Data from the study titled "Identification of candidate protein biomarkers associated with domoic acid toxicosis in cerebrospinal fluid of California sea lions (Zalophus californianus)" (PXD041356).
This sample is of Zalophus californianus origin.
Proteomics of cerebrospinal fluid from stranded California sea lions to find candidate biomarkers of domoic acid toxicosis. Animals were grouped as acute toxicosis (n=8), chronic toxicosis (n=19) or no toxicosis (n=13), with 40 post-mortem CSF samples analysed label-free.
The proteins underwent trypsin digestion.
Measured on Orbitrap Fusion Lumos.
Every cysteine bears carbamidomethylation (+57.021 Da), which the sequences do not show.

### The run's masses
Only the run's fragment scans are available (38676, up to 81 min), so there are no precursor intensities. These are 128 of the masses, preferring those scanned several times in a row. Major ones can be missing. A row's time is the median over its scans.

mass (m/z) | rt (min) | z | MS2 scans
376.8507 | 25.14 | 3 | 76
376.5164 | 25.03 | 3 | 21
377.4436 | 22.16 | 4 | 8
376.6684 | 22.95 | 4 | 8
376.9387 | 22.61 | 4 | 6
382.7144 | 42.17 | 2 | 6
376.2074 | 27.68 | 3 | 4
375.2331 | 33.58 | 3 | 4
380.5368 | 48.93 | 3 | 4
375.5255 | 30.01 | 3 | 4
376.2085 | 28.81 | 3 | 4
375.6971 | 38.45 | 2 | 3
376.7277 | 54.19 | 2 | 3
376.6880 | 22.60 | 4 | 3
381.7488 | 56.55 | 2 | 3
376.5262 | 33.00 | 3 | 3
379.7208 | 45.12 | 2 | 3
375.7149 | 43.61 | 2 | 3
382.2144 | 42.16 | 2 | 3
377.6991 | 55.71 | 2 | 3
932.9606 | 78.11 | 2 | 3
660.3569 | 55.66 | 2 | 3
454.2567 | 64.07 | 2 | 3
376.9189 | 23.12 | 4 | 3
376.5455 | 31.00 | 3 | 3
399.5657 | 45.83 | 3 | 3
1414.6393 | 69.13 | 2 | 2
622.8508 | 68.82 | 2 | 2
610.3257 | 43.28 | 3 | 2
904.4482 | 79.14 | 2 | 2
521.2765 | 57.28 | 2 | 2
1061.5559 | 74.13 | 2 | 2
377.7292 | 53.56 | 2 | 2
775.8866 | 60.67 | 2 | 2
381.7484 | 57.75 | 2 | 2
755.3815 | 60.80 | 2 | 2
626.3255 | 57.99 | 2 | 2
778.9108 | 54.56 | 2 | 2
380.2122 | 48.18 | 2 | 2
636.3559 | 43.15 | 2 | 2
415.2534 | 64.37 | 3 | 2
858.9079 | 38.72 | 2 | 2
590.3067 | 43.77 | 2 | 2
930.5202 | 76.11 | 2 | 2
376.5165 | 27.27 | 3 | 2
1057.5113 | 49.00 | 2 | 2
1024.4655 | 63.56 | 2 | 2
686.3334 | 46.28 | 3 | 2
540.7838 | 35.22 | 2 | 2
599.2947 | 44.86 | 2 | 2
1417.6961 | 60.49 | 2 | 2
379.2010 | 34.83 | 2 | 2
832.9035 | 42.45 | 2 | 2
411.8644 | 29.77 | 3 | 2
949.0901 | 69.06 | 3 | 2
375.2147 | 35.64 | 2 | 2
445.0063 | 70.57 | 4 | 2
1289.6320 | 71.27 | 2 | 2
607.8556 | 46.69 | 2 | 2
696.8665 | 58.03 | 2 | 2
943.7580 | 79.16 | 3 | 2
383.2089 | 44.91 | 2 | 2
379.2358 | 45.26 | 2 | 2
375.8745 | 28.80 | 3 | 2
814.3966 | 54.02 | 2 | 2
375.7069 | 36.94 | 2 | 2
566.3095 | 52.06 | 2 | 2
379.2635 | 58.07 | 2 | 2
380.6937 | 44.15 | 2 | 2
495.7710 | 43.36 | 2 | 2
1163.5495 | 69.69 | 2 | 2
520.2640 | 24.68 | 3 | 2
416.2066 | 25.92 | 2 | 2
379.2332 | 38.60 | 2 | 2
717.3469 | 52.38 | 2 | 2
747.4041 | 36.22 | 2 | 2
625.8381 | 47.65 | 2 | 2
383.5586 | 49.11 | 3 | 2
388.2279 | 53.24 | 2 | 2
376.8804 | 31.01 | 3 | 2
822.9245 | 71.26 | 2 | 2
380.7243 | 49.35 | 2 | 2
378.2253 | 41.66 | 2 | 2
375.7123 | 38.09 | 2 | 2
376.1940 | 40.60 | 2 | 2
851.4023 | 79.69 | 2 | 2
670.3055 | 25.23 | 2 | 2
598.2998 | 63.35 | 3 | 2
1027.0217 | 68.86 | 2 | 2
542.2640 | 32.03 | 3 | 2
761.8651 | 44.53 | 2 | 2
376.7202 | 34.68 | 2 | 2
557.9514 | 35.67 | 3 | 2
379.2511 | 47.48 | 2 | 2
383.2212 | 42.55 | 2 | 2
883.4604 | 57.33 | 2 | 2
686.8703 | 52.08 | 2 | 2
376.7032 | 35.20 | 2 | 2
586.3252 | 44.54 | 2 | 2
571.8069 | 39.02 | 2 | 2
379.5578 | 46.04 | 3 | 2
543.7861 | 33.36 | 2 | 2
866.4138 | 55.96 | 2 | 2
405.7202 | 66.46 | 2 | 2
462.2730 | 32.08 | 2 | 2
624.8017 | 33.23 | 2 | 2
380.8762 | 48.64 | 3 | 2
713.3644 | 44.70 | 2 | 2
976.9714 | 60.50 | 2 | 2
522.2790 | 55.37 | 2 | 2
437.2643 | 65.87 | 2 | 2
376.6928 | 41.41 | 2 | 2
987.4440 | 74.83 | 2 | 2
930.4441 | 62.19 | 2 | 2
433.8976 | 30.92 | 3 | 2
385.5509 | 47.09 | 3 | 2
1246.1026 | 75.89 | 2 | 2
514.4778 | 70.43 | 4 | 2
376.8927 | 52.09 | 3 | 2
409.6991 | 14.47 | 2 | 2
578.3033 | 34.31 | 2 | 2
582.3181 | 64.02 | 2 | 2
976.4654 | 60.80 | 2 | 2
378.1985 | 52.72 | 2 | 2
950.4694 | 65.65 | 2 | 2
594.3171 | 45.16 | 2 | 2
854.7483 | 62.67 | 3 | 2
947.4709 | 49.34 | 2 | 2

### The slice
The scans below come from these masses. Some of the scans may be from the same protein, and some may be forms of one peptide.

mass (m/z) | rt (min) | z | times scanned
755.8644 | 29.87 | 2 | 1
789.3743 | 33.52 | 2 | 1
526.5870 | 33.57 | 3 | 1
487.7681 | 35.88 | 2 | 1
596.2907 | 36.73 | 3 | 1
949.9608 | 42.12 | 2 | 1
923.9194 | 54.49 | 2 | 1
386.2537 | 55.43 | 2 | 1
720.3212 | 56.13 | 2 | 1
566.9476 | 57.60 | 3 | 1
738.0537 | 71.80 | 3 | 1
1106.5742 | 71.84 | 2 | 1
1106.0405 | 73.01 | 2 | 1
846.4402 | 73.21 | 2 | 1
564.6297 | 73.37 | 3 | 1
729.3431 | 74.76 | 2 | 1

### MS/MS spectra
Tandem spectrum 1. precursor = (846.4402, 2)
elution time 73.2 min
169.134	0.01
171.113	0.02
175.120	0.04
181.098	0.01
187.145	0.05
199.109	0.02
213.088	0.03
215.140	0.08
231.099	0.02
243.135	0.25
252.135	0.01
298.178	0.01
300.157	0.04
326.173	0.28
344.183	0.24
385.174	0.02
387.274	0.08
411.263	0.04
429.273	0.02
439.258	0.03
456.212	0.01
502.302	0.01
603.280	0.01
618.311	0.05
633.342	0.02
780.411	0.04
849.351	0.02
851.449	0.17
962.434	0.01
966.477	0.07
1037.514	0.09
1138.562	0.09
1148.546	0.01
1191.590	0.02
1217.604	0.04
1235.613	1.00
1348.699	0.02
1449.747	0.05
First choice: IETIPTADAFMDLVR - 99%
Protein: Amino acid transporter (SLC1A6, A0A6J2CEN6)
What each peak is: int PT-CO = 171.113, y1 = 175.120, int PT-H2O = 181.098, int PT = 199.109, int ET-H2O = 213.088, a2 = 215.140, int ET = 231.099, b2 = 243.135, b3-H2O = 326.173, b3 = 344.183, int PTAD = 385.174, y3 = 387.274, b4-H2O = 439.258, int PTADA = 456.212, y4 = 502.302, int PTADAF = 603.280, y11++ = 618.311, y5 = 633.342, y6 = 780.411, y7 = 851.449, y8 = 966.477, y9 = 1037.514, y10 = 1138.562, y11-H2O = 1217.604, y11 = 1235.613, y12 = 1348.699, y13 = 1449.747

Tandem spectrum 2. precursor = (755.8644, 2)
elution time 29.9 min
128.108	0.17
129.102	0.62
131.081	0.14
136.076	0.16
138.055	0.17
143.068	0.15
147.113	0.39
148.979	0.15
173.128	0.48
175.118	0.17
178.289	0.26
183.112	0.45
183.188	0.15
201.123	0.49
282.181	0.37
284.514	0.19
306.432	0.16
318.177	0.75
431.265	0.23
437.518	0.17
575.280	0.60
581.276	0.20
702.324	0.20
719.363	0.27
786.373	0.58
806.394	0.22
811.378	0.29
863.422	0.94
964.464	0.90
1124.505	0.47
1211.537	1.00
First choice: no reliable match

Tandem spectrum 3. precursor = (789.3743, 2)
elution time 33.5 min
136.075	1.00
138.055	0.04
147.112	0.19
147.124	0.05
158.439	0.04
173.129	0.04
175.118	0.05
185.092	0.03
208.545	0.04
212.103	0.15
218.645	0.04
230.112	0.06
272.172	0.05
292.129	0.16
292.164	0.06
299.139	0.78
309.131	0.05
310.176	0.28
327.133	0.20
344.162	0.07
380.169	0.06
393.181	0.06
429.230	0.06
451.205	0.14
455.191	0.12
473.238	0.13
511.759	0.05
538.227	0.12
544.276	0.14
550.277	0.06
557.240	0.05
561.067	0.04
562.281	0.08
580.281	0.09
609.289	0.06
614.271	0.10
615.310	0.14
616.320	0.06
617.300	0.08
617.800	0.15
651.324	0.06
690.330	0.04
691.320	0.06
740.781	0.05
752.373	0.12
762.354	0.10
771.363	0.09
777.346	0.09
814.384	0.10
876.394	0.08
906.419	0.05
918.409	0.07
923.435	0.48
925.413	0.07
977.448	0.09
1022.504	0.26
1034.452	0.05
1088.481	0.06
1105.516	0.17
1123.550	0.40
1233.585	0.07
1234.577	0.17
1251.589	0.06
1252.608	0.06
First choice: YYQTVGNHAAYYK - 99%
Protein: 26S proteasome non-ATPase regulatory subunit 13 (PSMD13, A0A6J2BRD9)
What each peak is: immonium Y = 136.075, y1 = 147.112, int QT-H2O = 212.103, int QT = 230.112, int YQ = 292.129, y2-H2O = 292.164, a2 = 299.139, int GNH = 309.131, y2 = 310.176, b2 = 327.133, int GNHA = 380.169, b3 = 455.191, y3 = 473.238, y9++ = 511.759, b4-H2O = 538.227, y4 = 544.276, y10++ = 562.281, y5 = 615.310, y11-H2O++ = 617.300, y11-NH3++ = 617.800, y6 = 752.373, y8-NH3 = 906.419, y8 = 923.435, y9 = 1022.504, b10-NH3 = 1088.481, b10 = 1105.516, y10 = 1123.550, y11-H2O = 1233.585, y11-NH3 = 1234.577

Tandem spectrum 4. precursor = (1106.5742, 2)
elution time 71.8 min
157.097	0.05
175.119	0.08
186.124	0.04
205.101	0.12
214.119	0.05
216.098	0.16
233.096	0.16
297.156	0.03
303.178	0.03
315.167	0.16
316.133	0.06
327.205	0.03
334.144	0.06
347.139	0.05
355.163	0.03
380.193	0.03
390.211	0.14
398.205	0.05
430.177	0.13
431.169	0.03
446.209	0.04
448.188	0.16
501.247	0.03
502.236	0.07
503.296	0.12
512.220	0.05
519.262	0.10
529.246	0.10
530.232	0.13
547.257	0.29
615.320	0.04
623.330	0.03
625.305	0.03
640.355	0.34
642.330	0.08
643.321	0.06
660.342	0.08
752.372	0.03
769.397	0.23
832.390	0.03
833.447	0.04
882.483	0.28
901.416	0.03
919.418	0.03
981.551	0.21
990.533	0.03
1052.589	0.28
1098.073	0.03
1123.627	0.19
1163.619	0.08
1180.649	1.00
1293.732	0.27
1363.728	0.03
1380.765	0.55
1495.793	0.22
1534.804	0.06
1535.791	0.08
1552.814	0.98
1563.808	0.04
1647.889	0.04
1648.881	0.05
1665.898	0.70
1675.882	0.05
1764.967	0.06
First choice: TMTNVLGDSIGAAVIEHLSQR - 99%
Protein: Amino acid transporter (SLC1A6, A0A6J2CEN6)
What each peak is: y1 = 175.119, int NV-CO = 186.124, a2 = 205.101, int NV = 214.119, int TN = 216.098, b2 = 233.096, int TNV-H2O = 297.156, y2 = 303.178, int TNV = 315.167, b3-H2O = 316.133, int NVL = 327.205, b3 = 334.144, int MTN = 347.139, int IEH = 380.193, y3 = 390.211, b4-H2O = 430.177, int MTNV = 446.209, b4 = 448.188, y4 = 503.296, a5 = 519.262, b5-H2O = 529.246, b5-NH3 = 530.232, b5 = 547.257, y5-NH3 = 623.330, y5 = 640.355, b6-H2O = 642.330, b6-NH3 = 643.321, b6 = 660.342, y6-NH3 = 752.372, y6 = 769.397, b8 = 832.390, y16++ = 833.447, y7 = 882.483, b9-H2O = 901.416, b9 = 919.418, y8 = 981.551, y19++ = 990.533, y9 = 1052.589, prec-NH3++ = 1098.073, y10 = 1123.627, y11-NH3 = 1163.619, y11 = 1180.649, y12 = 1293.732, y13-NH3 = 1363.728, y13 = 1380.765, y14 = 1495.793, y15-H2O = 1534.804, y15-NH3 = 1535.791, y15 = 1552.814, y16-H2O = 1647.889, y16-NH3 = 1648.881, y16 = 1665.898, y17 = 1764.967

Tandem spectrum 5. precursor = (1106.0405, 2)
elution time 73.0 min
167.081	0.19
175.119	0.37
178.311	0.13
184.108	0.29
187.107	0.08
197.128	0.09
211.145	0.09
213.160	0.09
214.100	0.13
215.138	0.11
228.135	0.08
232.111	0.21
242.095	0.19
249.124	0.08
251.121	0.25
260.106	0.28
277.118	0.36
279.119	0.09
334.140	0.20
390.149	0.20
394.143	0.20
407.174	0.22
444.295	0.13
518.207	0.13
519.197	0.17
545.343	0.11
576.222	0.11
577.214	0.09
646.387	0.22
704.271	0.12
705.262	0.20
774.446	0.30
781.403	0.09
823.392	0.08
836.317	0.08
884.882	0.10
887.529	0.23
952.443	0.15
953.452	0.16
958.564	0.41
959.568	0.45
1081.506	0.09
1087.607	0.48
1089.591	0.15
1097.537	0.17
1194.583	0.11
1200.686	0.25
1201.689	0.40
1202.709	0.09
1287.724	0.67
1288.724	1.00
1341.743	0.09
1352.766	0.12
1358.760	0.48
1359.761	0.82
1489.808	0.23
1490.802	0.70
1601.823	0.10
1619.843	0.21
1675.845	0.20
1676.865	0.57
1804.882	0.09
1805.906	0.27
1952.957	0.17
First choice: QMFEGEMASLEALQTTGLVR - 90%
Protein: protein-ribulosamine 3-kinase (FN3K, A0A6J2AXK3)
What each peak is: y1 = 175.119, int LV = 213.160, a2 = 232.111, b2-H2O = 242.095, int FE-CO = 249.124, b2 = 260.106, int FE = 277.118, int FEG = 334.140, b3-NH3 = 390.149, b3 = 407.174, y4 = 444.295, b4-H2O = 518.207, y5 = 545.343, y6 = 646.387, b6-H2O = 704.271, y7 = 774.446, y8 = 887.529, y9 = 958.564, y9 isotope = 959.568, y10 = 1087.607, prec-NH3++ = 1097.537, y11 = 1200.686, y12 = 1287.724, y12 isotope = 1288.724, y13-NH3 = 1341.743, y13 = 1358.760, y14 = 1489.808, y15-NH3 = 1601.823

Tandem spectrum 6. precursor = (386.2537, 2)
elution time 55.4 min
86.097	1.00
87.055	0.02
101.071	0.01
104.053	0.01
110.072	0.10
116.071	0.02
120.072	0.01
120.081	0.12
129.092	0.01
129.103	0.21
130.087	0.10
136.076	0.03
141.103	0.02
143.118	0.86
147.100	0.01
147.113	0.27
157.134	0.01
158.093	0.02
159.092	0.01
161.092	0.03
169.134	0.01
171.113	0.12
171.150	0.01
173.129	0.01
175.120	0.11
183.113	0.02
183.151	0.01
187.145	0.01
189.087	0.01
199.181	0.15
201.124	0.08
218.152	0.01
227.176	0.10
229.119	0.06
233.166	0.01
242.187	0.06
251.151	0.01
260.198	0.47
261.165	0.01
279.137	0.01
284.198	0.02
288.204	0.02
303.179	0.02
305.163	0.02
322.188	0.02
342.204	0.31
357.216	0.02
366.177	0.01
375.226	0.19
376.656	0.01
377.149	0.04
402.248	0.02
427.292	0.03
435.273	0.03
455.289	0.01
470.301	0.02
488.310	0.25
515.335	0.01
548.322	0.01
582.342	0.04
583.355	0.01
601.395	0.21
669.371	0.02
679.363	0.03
First choice: GLLLDLK - 45%; GLILDLK - 25%; GLILDIK - 25%
Protein: Calcium-transporting ATPase (ATP2B1, A0A6J2CTK7)
What each peak is (first sequence): immonium L/I = 86.097, y1-H2O = 129.103, y1-NH3 = 130.087, a2 = 143.118, y1 = 147.113, b2 = 171.113, int LL-CO = 199.181, int LD-CO = 201.124, int LL = 227.176, int LD = 229.119, y2-H2O = 242.187, y2 = 260.198, b3 = 284.198, int LLD = 342.204, y3-H2O = 357.216, y3 = 375.226, int LLLD = 455.289, y4-H2O = 470.301, y4 = 488.310, y5 = 601.395

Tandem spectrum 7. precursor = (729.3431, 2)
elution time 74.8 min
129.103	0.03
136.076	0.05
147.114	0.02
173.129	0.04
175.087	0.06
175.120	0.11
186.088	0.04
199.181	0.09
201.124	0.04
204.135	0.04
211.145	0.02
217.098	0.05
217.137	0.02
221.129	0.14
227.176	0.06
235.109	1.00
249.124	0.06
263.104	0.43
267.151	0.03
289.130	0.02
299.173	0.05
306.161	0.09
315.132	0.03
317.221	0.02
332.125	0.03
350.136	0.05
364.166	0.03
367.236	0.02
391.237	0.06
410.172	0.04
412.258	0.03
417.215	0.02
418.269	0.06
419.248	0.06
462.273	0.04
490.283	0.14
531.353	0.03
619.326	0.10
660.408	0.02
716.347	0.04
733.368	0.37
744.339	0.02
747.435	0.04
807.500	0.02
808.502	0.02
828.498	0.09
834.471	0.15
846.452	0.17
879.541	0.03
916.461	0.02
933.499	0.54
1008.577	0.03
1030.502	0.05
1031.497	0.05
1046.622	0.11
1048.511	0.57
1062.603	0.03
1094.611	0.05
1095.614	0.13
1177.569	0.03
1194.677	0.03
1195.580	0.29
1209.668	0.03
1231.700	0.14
First choice: DFFDSLNEAIMR - 99%
Protein: Amino acid transporter (SLC1A6, A0A6J2CEN6)
What each peak is: int SL-CO = 173.129, y1 = 175.120, int SL = 201.124, a2 = 235.109, b2 = 263.104, y2-NH3 = 289.130, y2 = 306.161, int NEA = 315.132, int FDS-H2O = 332.125, int FDS = 350.136, b3 = 410.172, y3 = 419.248, y4 = 490.283, y5 = 619.326, y6-NH3 = 716.347, y6 = 733.368, y7 = 846.452, y8-NH3 = 916.461, y9-H2O = 1030.502, y9-H2O isotope = 1031.497, y9 = 1048.511, y10-H2O = 1177.569, y10 = 1195.580
Apparently also in the isolation window: TFFSFPAVVAPFK (2+, m/z 729.40): y1 = 147.114, b2 = 249.124, y3 = 391.237, y4 = 462.273, y6 = 660.408, y8 = 828.498, y10 = 1062.603, y11 = 1209.668

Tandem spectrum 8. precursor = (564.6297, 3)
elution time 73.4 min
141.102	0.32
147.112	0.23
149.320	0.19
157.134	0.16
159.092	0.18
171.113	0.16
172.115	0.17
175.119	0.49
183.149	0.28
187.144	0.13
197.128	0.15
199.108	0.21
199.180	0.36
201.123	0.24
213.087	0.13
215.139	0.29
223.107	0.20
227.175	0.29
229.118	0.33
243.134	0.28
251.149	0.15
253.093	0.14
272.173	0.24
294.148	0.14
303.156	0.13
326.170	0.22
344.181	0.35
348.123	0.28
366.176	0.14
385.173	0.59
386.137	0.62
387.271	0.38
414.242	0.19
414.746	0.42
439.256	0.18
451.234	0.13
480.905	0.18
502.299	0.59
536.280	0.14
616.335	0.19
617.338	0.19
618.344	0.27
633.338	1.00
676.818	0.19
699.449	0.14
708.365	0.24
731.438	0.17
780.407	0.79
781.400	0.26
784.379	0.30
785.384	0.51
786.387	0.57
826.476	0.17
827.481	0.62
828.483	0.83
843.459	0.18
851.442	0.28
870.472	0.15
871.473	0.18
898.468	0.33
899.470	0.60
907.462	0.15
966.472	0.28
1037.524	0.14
Same neutral mass as scan 1, in a different charge state and at about the same time. Shared peaks include that scan's b3, y1, y3, y4, y5, y6, y7 and y8.
First choice: IETIPTADAFMDLVR - 99%
Protein: Amino acid transporter (SLC1A6, A0A6J2CEN6)
What each peak is: y1 = 175.119, a2 = 215.139, b2 = 243.134, b3-H2O = 326.170, b3 = 344.181, int PTAD = 385.173, y3 = 387.271, b4-H2O = 439.256, y4 = 502.299, y5 = 633.338, y6 = 780.407, y7 = 851.442, y8 = 966.472

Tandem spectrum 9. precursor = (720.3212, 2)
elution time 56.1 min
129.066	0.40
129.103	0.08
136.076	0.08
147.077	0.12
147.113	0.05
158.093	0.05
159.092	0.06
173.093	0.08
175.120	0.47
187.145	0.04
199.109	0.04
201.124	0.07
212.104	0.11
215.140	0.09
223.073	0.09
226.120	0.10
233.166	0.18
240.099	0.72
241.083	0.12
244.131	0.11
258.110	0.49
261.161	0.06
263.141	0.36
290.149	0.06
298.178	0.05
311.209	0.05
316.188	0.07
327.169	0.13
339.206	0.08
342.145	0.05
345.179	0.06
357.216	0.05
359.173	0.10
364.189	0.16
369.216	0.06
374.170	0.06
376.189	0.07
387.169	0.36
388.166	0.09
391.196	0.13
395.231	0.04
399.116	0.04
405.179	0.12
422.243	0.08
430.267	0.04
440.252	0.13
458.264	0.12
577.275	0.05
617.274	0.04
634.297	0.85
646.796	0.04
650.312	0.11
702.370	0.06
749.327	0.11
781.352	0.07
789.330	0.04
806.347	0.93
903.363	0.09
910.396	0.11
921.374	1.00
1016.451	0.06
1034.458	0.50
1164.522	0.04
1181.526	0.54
First choice: none found
Part of the spectrum fits: EQFLDGDGWTDR (2+, m/z 719.82): y1 = 175.120, b2 = 258.110, y3 = 391.196, b3 = 405.179, y4 = 577.275, y5 = 634.297, y6 = 749.327, y7 = 806.347, y8 = 921.374, y9 = 1034.458, y10 = 1181.526

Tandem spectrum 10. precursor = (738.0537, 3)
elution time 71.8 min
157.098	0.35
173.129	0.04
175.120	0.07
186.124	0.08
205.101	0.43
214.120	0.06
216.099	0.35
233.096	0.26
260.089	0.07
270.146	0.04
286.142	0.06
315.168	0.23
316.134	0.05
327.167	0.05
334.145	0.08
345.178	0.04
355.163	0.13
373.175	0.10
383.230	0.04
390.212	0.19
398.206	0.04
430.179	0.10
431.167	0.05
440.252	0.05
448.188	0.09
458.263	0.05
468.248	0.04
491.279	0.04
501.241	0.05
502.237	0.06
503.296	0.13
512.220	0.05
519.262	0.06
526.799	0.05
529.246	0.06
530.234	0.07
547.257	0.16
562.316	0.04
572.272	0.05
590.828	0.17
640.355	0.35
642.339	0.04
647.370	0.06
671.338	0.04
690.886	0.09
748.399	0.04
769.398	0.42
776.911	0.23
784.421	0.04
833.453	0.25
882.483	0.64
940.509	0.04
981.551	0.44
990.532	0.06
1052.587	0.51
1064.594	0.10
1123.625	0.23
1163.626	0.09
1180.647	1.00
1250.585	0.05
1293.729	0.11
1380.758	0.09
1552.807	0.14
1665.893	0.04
The same neutral mass as scan 4, at another charge and at about the same time. Recurring here: scan 4's y10, y11, y12, y13, y15, y16, y16++ and y19++.
First choice: TMTNVLGDSIGAAVIEHLSQR - 99%
Protein: Amino acid transporter (SLC1A6, A0A6J2CEN6)
What each peak is: y1 = 175.120, int NV-CO = 186.124, a2 = 205.101, int NV = 214.120, int TN = 216.099, b2 = 233.096, int GDS = 260.089, int LGD = 286.142, int TNV = 315.168, b3-H2O = 316.134, b3 = 334.145, int LGDS = 373.175, y3 = 390.212, b4-H2O = 430.179, b4 = 448.188, y8++ = 491.279, y4 = 503.296, a5 = 519.262, y9++ = 526.799, b5-H2O = 529.246, b5-NH3 = 530.234, b5 = 547.257, y10++ = 562.316, y11++ = 590.828, y5 = 640.355, y12++ = 647.370, y13++ = 690.886, y14++ = 748.399, y6 = 769.398, y15++ = 776.911, y16++ = 833.453, y7 = 882.483, y8 = 981.551, y19++ = 990.532, y9 = 1052.587, y10 = 1123.625, y11-NH3 = 1163.626, y11 = 1180.647, y12 = 1293.729, y13 = 1380.758, y15 = 1552.807, y16 = 1665.893

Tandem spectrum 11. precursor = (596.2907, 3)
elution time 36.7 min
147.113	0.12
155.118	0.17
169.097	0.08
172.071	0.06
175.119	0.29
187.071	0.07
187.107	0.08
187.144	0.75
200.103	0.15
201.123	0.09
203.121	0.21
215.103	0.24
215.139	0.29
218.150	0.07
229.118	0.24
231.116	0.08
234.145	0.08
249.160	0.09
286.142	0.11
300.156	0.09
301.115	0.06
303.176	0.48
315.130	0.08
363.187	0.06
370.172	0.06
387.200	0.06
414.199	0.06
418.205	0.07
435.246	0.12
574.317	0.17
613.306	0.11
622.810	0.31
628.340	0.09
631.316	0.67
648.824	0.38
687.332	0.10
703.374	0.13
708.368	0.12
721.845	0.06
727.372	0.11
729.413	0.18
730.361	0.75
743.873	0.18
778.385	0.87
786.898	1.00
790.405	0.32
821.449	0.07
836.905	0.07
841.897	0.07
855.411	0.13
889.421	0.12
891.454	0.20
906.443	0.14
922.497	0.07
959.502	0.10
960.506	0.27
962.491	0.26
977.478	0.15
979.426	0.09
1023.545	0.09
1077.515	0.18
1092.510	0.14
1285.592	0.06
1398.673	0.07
First choice: NGELEPEREEEQLSK - 90%
Protein: Chromogranin-A (CHGA, A0A6J2B0B3)
What each peak is: y1 = 147.113, b2 = 172.071, y2 = 234.145, b3 = 301.115, b4 = 414.199, y10++ = 622.810, y11++ = 687.332, y12++ = 743.873, y14++ = 836.905
Apparently also in the isolation window: IDATSESALAGR (2+, m/z 595.81): y1 = 175.119, b2 = 229.118, b3 = 300.156, y3 = 303.176, y7 = 703.374, y8 = 790.405, y9 = 891.454, y10 = 962.491, y11 = 1077.515

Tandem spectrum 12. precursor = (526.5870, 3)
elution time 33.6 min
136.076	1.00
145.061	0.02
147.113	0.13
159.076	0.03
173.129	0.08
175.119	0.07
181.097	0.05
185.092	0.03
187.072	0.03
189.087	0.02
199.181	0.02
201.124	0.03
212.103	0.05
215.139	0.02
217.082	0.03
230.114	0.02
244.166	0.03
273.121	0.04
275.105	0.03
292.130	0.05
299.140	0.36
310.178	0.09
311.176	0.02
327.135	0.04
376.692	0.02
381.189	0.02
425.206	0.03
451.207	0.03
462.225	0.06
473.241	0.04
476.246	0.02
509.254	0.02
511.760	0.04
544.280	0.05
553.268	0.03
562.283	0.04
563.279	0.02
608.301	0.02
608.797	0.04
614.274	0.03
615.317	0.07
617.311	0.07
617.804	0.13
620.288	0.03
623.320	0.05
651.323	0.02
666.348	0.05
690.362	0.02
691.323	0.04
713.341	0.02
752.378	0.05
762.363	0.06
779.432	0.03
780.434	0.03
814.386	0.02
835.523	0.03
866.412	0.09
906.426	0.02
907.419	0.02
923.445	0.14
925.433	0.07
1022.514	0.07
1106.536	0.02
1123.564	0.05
The same neutral mass as scan 3, at another charge and at about the same time. The peaks in common include scan 3's y4, y5, y6, y8, y9, y9++, y10 and y10++.
First choice: YYQTVGNHAAYYK - 99%
Protein: 26S proteasome non-ATPase regulatory subunit 13 (PSMD13, A0A6J2BRD9)
What each peak is: immonium Y = 136.076, y1 = 147.113, int TV-CO = 173.129, int TV = 201.124, int QT-H2O = 212.103, int QT = 230.114, int YQ = 292.130, a2 = 299.140, y2 = 310.178, b2 = 327.135, y6++ = 376.692, y7-NH3++ = 425.206, y8++ = 462.225, y3 = 473.241, y9++ = 511.760, y4 = 544.280, b10++ = 553.268, y10++ = 562.283, y5 = 615.317, y11-H2O++ = 617.311, y11-NH3++ = 617.804, y6 = 752.378, y7 = 866.412, y8-NH3 = 906.426, y8 = 923.445, y9 = 1022.514, y10-NH3 = 1106.536, y10 = 1123.564

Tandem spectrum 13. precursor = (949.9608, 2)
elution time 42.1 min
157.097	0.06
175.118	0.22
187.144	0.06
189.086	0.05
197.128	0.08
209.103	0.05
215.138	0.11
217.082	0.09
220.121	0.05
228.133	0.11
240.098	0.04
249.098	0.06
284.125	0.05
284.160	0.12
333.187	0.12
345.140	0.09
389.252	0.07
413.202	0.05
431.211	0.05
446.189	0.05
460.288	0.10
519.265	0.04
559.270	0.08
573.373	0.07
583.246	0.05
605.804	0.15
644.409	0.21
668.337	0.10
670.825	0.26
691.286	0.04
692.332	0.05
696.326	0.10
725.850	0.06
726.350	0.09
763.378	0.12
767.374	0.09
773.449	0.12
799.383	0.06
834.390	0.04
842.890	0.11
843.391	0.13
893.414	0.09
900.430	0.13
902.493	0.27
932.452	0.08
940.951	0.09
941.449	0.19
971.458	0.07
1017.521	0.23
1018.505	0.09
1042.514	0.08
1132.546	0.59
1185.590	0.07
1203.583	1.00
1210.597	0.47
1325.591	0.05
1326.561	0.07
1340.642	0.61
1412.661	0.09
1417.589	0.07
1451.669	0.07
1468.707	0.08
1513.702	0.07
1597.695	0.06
First choice: LTSEQHADDEEALATIR - 99%
Protein: Ataxin-10 (ATXN10, A0A6J2D116)
What each peak is: y1 = 175.118, a2 = 187.144, int TS = 189.086, b2-H2O = 197.128, int HA = 209.103, b2 = 215.138, int SE = 217.082, b3-H2O = 284.160, int SEQ = 345.140, y3 = 389.252, b4-H2O = 413.202, b4 = 431.211, int TSEQ = 446.189, y4 = 460.288, b5 = 559.270, y5 = 573.373, y6 = 644.409, a6 = 668.337, y12++ = 670.825, b6 = 696.326, y13-H2O++ = 725.850, y13-H2O++ isotope = 726.350, b7 = 767.374, y7 = 773.449, y14++ = 799.383, y15++ = 842.890, y15++ isotope = 843.391, y16++ = 893.414, y8 = 902.493, prec-H2O++ = 940.951, prec-NH3++ = 941.449, y9 = 1017.521, y10 = 1132.546, y11 = 1203.583, y12 = 1340.642, y13-NH3 = 1451.669, y13 = 1468.707

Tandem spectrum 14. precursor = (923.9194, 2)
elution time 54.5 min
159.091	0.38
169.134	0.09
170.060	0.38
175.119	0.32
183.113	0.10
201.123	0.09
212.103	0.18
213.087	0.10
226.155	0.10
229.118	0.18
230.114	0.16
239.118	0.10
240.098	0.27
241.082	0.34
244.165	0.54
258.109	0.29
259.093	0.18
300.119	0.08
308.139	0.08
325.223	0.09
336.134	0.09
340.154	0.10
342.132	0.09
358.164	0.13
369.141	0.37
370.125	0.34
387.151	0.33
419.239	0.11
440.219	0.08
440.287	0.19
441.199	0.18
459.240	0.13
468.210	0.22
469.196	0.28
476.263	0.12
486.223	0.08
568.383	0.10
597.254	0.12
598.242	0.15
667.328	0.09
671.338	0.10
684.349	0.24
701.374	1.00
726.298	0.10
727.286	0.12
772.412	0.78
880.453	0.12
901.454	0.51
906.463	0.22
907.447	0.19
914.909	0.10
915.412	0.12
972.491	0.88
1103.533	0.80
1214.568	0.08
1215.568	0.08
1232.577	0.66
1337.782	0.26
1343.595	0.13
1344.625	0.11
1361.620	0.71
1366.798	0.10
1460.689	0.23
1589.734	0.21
First choice: QEEVEEMAEAPQGPFR - 99%
Protein: Chromogranin-A (CHGA, A0A6J2B0B3)
What each peak is: y1 = 175.119, int EV-CO = 201.123, int EV = 229.118, a2 = 230.114, b2-H2O = 240.098, b2-NH3 = 241.082, b2 = 258.109, int EE = 259.093, int EEV-H2O = 340.154, int EEV = 358.164, b3-H2O = 369.141, b3-NH3 = 370.125, b3 = 387.151, y3 = 419.239, y4-NH3 = 459.240, b4-H2O = 468.210, b4-NH3 = 469.196, y4 = 476.263, b4 = 486.223, b5-H2O = 597.254, b5-NH3 = 598.242, y6-NH3 = 684.349, y6 = 701.374, b6-H2O = 726.298, b6-NH3 = 727.286, y7 = 772.412, y8 = 901.454, prec-H2O++ = 914.909, prec-NH3++ = 915.412, y9 = 972.491, y10 = 1103.533, y11-H2O = 1214.568, y11-H2O isotope = 1215.568, y11 = 1232.577, y12 = 1361.620, y13 = 1460.689, y14 = 1589.734

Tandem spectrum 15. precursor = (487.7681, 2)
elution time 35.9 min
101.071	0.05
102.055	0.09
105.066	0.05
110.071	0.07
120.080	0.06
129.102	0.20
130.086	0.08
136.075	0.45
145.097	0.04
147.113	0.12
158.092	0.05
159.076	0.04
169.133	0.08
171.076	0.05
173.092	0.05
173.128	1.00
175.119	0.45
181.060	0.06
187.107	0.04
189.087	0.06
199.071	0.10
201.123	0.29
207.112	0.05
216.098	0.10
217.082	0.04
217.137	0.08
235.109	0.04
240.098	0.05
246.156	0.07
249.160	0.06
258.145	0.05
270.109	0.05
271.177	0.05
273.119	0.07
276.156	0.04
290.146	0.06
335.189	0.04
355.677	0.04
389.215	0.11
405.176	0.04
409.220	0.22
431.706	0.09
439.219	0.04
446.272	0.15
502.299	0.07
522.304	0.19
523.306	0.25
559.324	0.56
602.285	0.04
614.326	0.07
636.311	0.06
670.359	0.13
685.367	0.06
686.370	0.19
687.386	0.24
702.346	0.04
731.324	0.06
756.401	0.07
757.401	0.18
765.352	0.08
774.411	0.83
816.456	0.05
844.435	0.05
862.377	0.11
First choice: SLSQGLVDR - 99%
Protein: Chromogranin-A (CHGA, A0A6J2B0B3)
What each peak is: immonium Q = 101.071, y1-NH3 = 158.092, a2 = 173.128, y1 = 175.119, b2 = 201.123, int SQ = 216.098, y2-NH3 = 273.119, y2 = 290.146, y6-H2O++ = 335.189, y3 = 389.215, y4 = 502.299, y5 = 559.324, y6-NH3 = 670.359, y6 = 687.386, y7-H2O = 756.401, y7 = 774.411

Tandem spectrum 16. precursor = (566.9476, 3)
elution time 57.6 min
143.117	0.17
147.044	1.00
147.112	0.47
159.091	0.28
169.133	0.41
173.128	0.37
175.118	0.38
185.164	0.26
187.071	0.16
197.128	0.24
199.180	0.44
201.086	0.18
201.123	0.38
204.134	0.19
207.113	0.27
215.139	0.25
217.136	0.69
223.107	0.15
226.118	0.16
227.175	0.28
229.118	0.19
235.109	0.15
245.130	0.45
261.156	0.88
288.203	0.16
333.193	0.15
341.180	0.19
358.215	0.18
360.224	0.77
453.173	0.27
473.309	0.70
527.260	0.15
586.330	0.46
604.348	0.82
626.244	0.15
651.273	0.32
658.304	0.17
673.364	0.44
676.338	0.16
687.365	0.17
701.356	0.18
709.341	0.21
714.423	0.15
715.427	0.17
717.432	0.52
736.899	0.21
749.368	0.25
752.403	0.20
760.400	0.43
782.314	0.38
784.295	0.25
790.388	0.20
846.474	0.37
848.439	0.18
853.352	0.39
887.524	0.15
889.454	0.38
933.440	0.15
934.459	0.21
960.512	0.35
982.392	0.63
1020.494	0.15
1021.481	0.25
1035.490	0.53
First choice: TPHAEDMAELMIVGGK - 99%
Protein: Cadherin-13 (CDH13, A0A6J2F1I7)
What each peak is: y1 = 147.112, y2 = 204.134, y3 = 261.156, int LMI = 358.215, y4 = 360.224, int HAED = 453.173, y5 = 473.309, y6 = 604.348, b6 = 651.273, y7 = 717.432, b7 = 782.314, y15-H2O++ = 790.388, y8 = 846.474, b8 = 853.352, b9 = 982.392

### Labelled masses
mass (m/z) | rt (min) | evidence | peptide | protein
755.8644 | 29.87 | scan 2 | no label | -
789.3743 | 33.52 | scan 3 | YYQTVGNHAAYYK | PSMD13
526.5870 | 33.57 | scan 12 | YYQTVGNHAAYYK | PSMD13
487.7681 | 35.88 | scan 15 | SLSQGLVDR | CHGA
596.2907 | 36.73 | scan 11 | NGELEPEREEEQLSK | CHGA
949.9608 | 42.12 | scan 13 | LTSEQHADDEEALATIR | ATXN10
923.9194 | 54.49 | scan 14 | QEEVEEMAEAPQGPFR | CHGA
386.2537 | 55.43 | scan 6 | GLLLDLK (I or L uncertain) | ATP2B1
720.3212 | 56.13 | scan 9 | no label | -
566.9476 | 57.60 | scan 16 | TPHAEDMAELMIVGGK | CDH13
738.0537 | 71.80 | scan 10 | TMTNVLGDSIGAAVIEHLSQR | SLC1A6
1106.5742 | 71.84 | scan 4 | TMTNVLGDSIGAAVIEHLSQR | SLC1A6
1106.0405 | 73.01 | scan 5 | QMFEGEMASLEALQTTGLVR | FN3K
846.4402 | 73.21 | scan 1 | IETIPTADAFMDLVR | SLC1A6
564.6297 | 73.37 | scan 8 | IETIPTADAFMDLVR | SLC1A6
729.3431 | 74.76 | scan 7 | DFFDSLNEAIMR | SLC1A6

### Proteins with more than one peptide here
- Scans 1, 4, 7, 8 and 10: 3 peptides of Amino acid transporter (SLC1A6, A0A6J2CEN6). These scans cover residues 169-183, 294-305 and 505-525 of its 564 residues.
- Scans 11, 14 and 15: 3 peptides of Chromogranin-A (CHGA, A0A6J2B0B3). These scans cover residues 198-206, 294-309 and 313-327 of its 449 residues.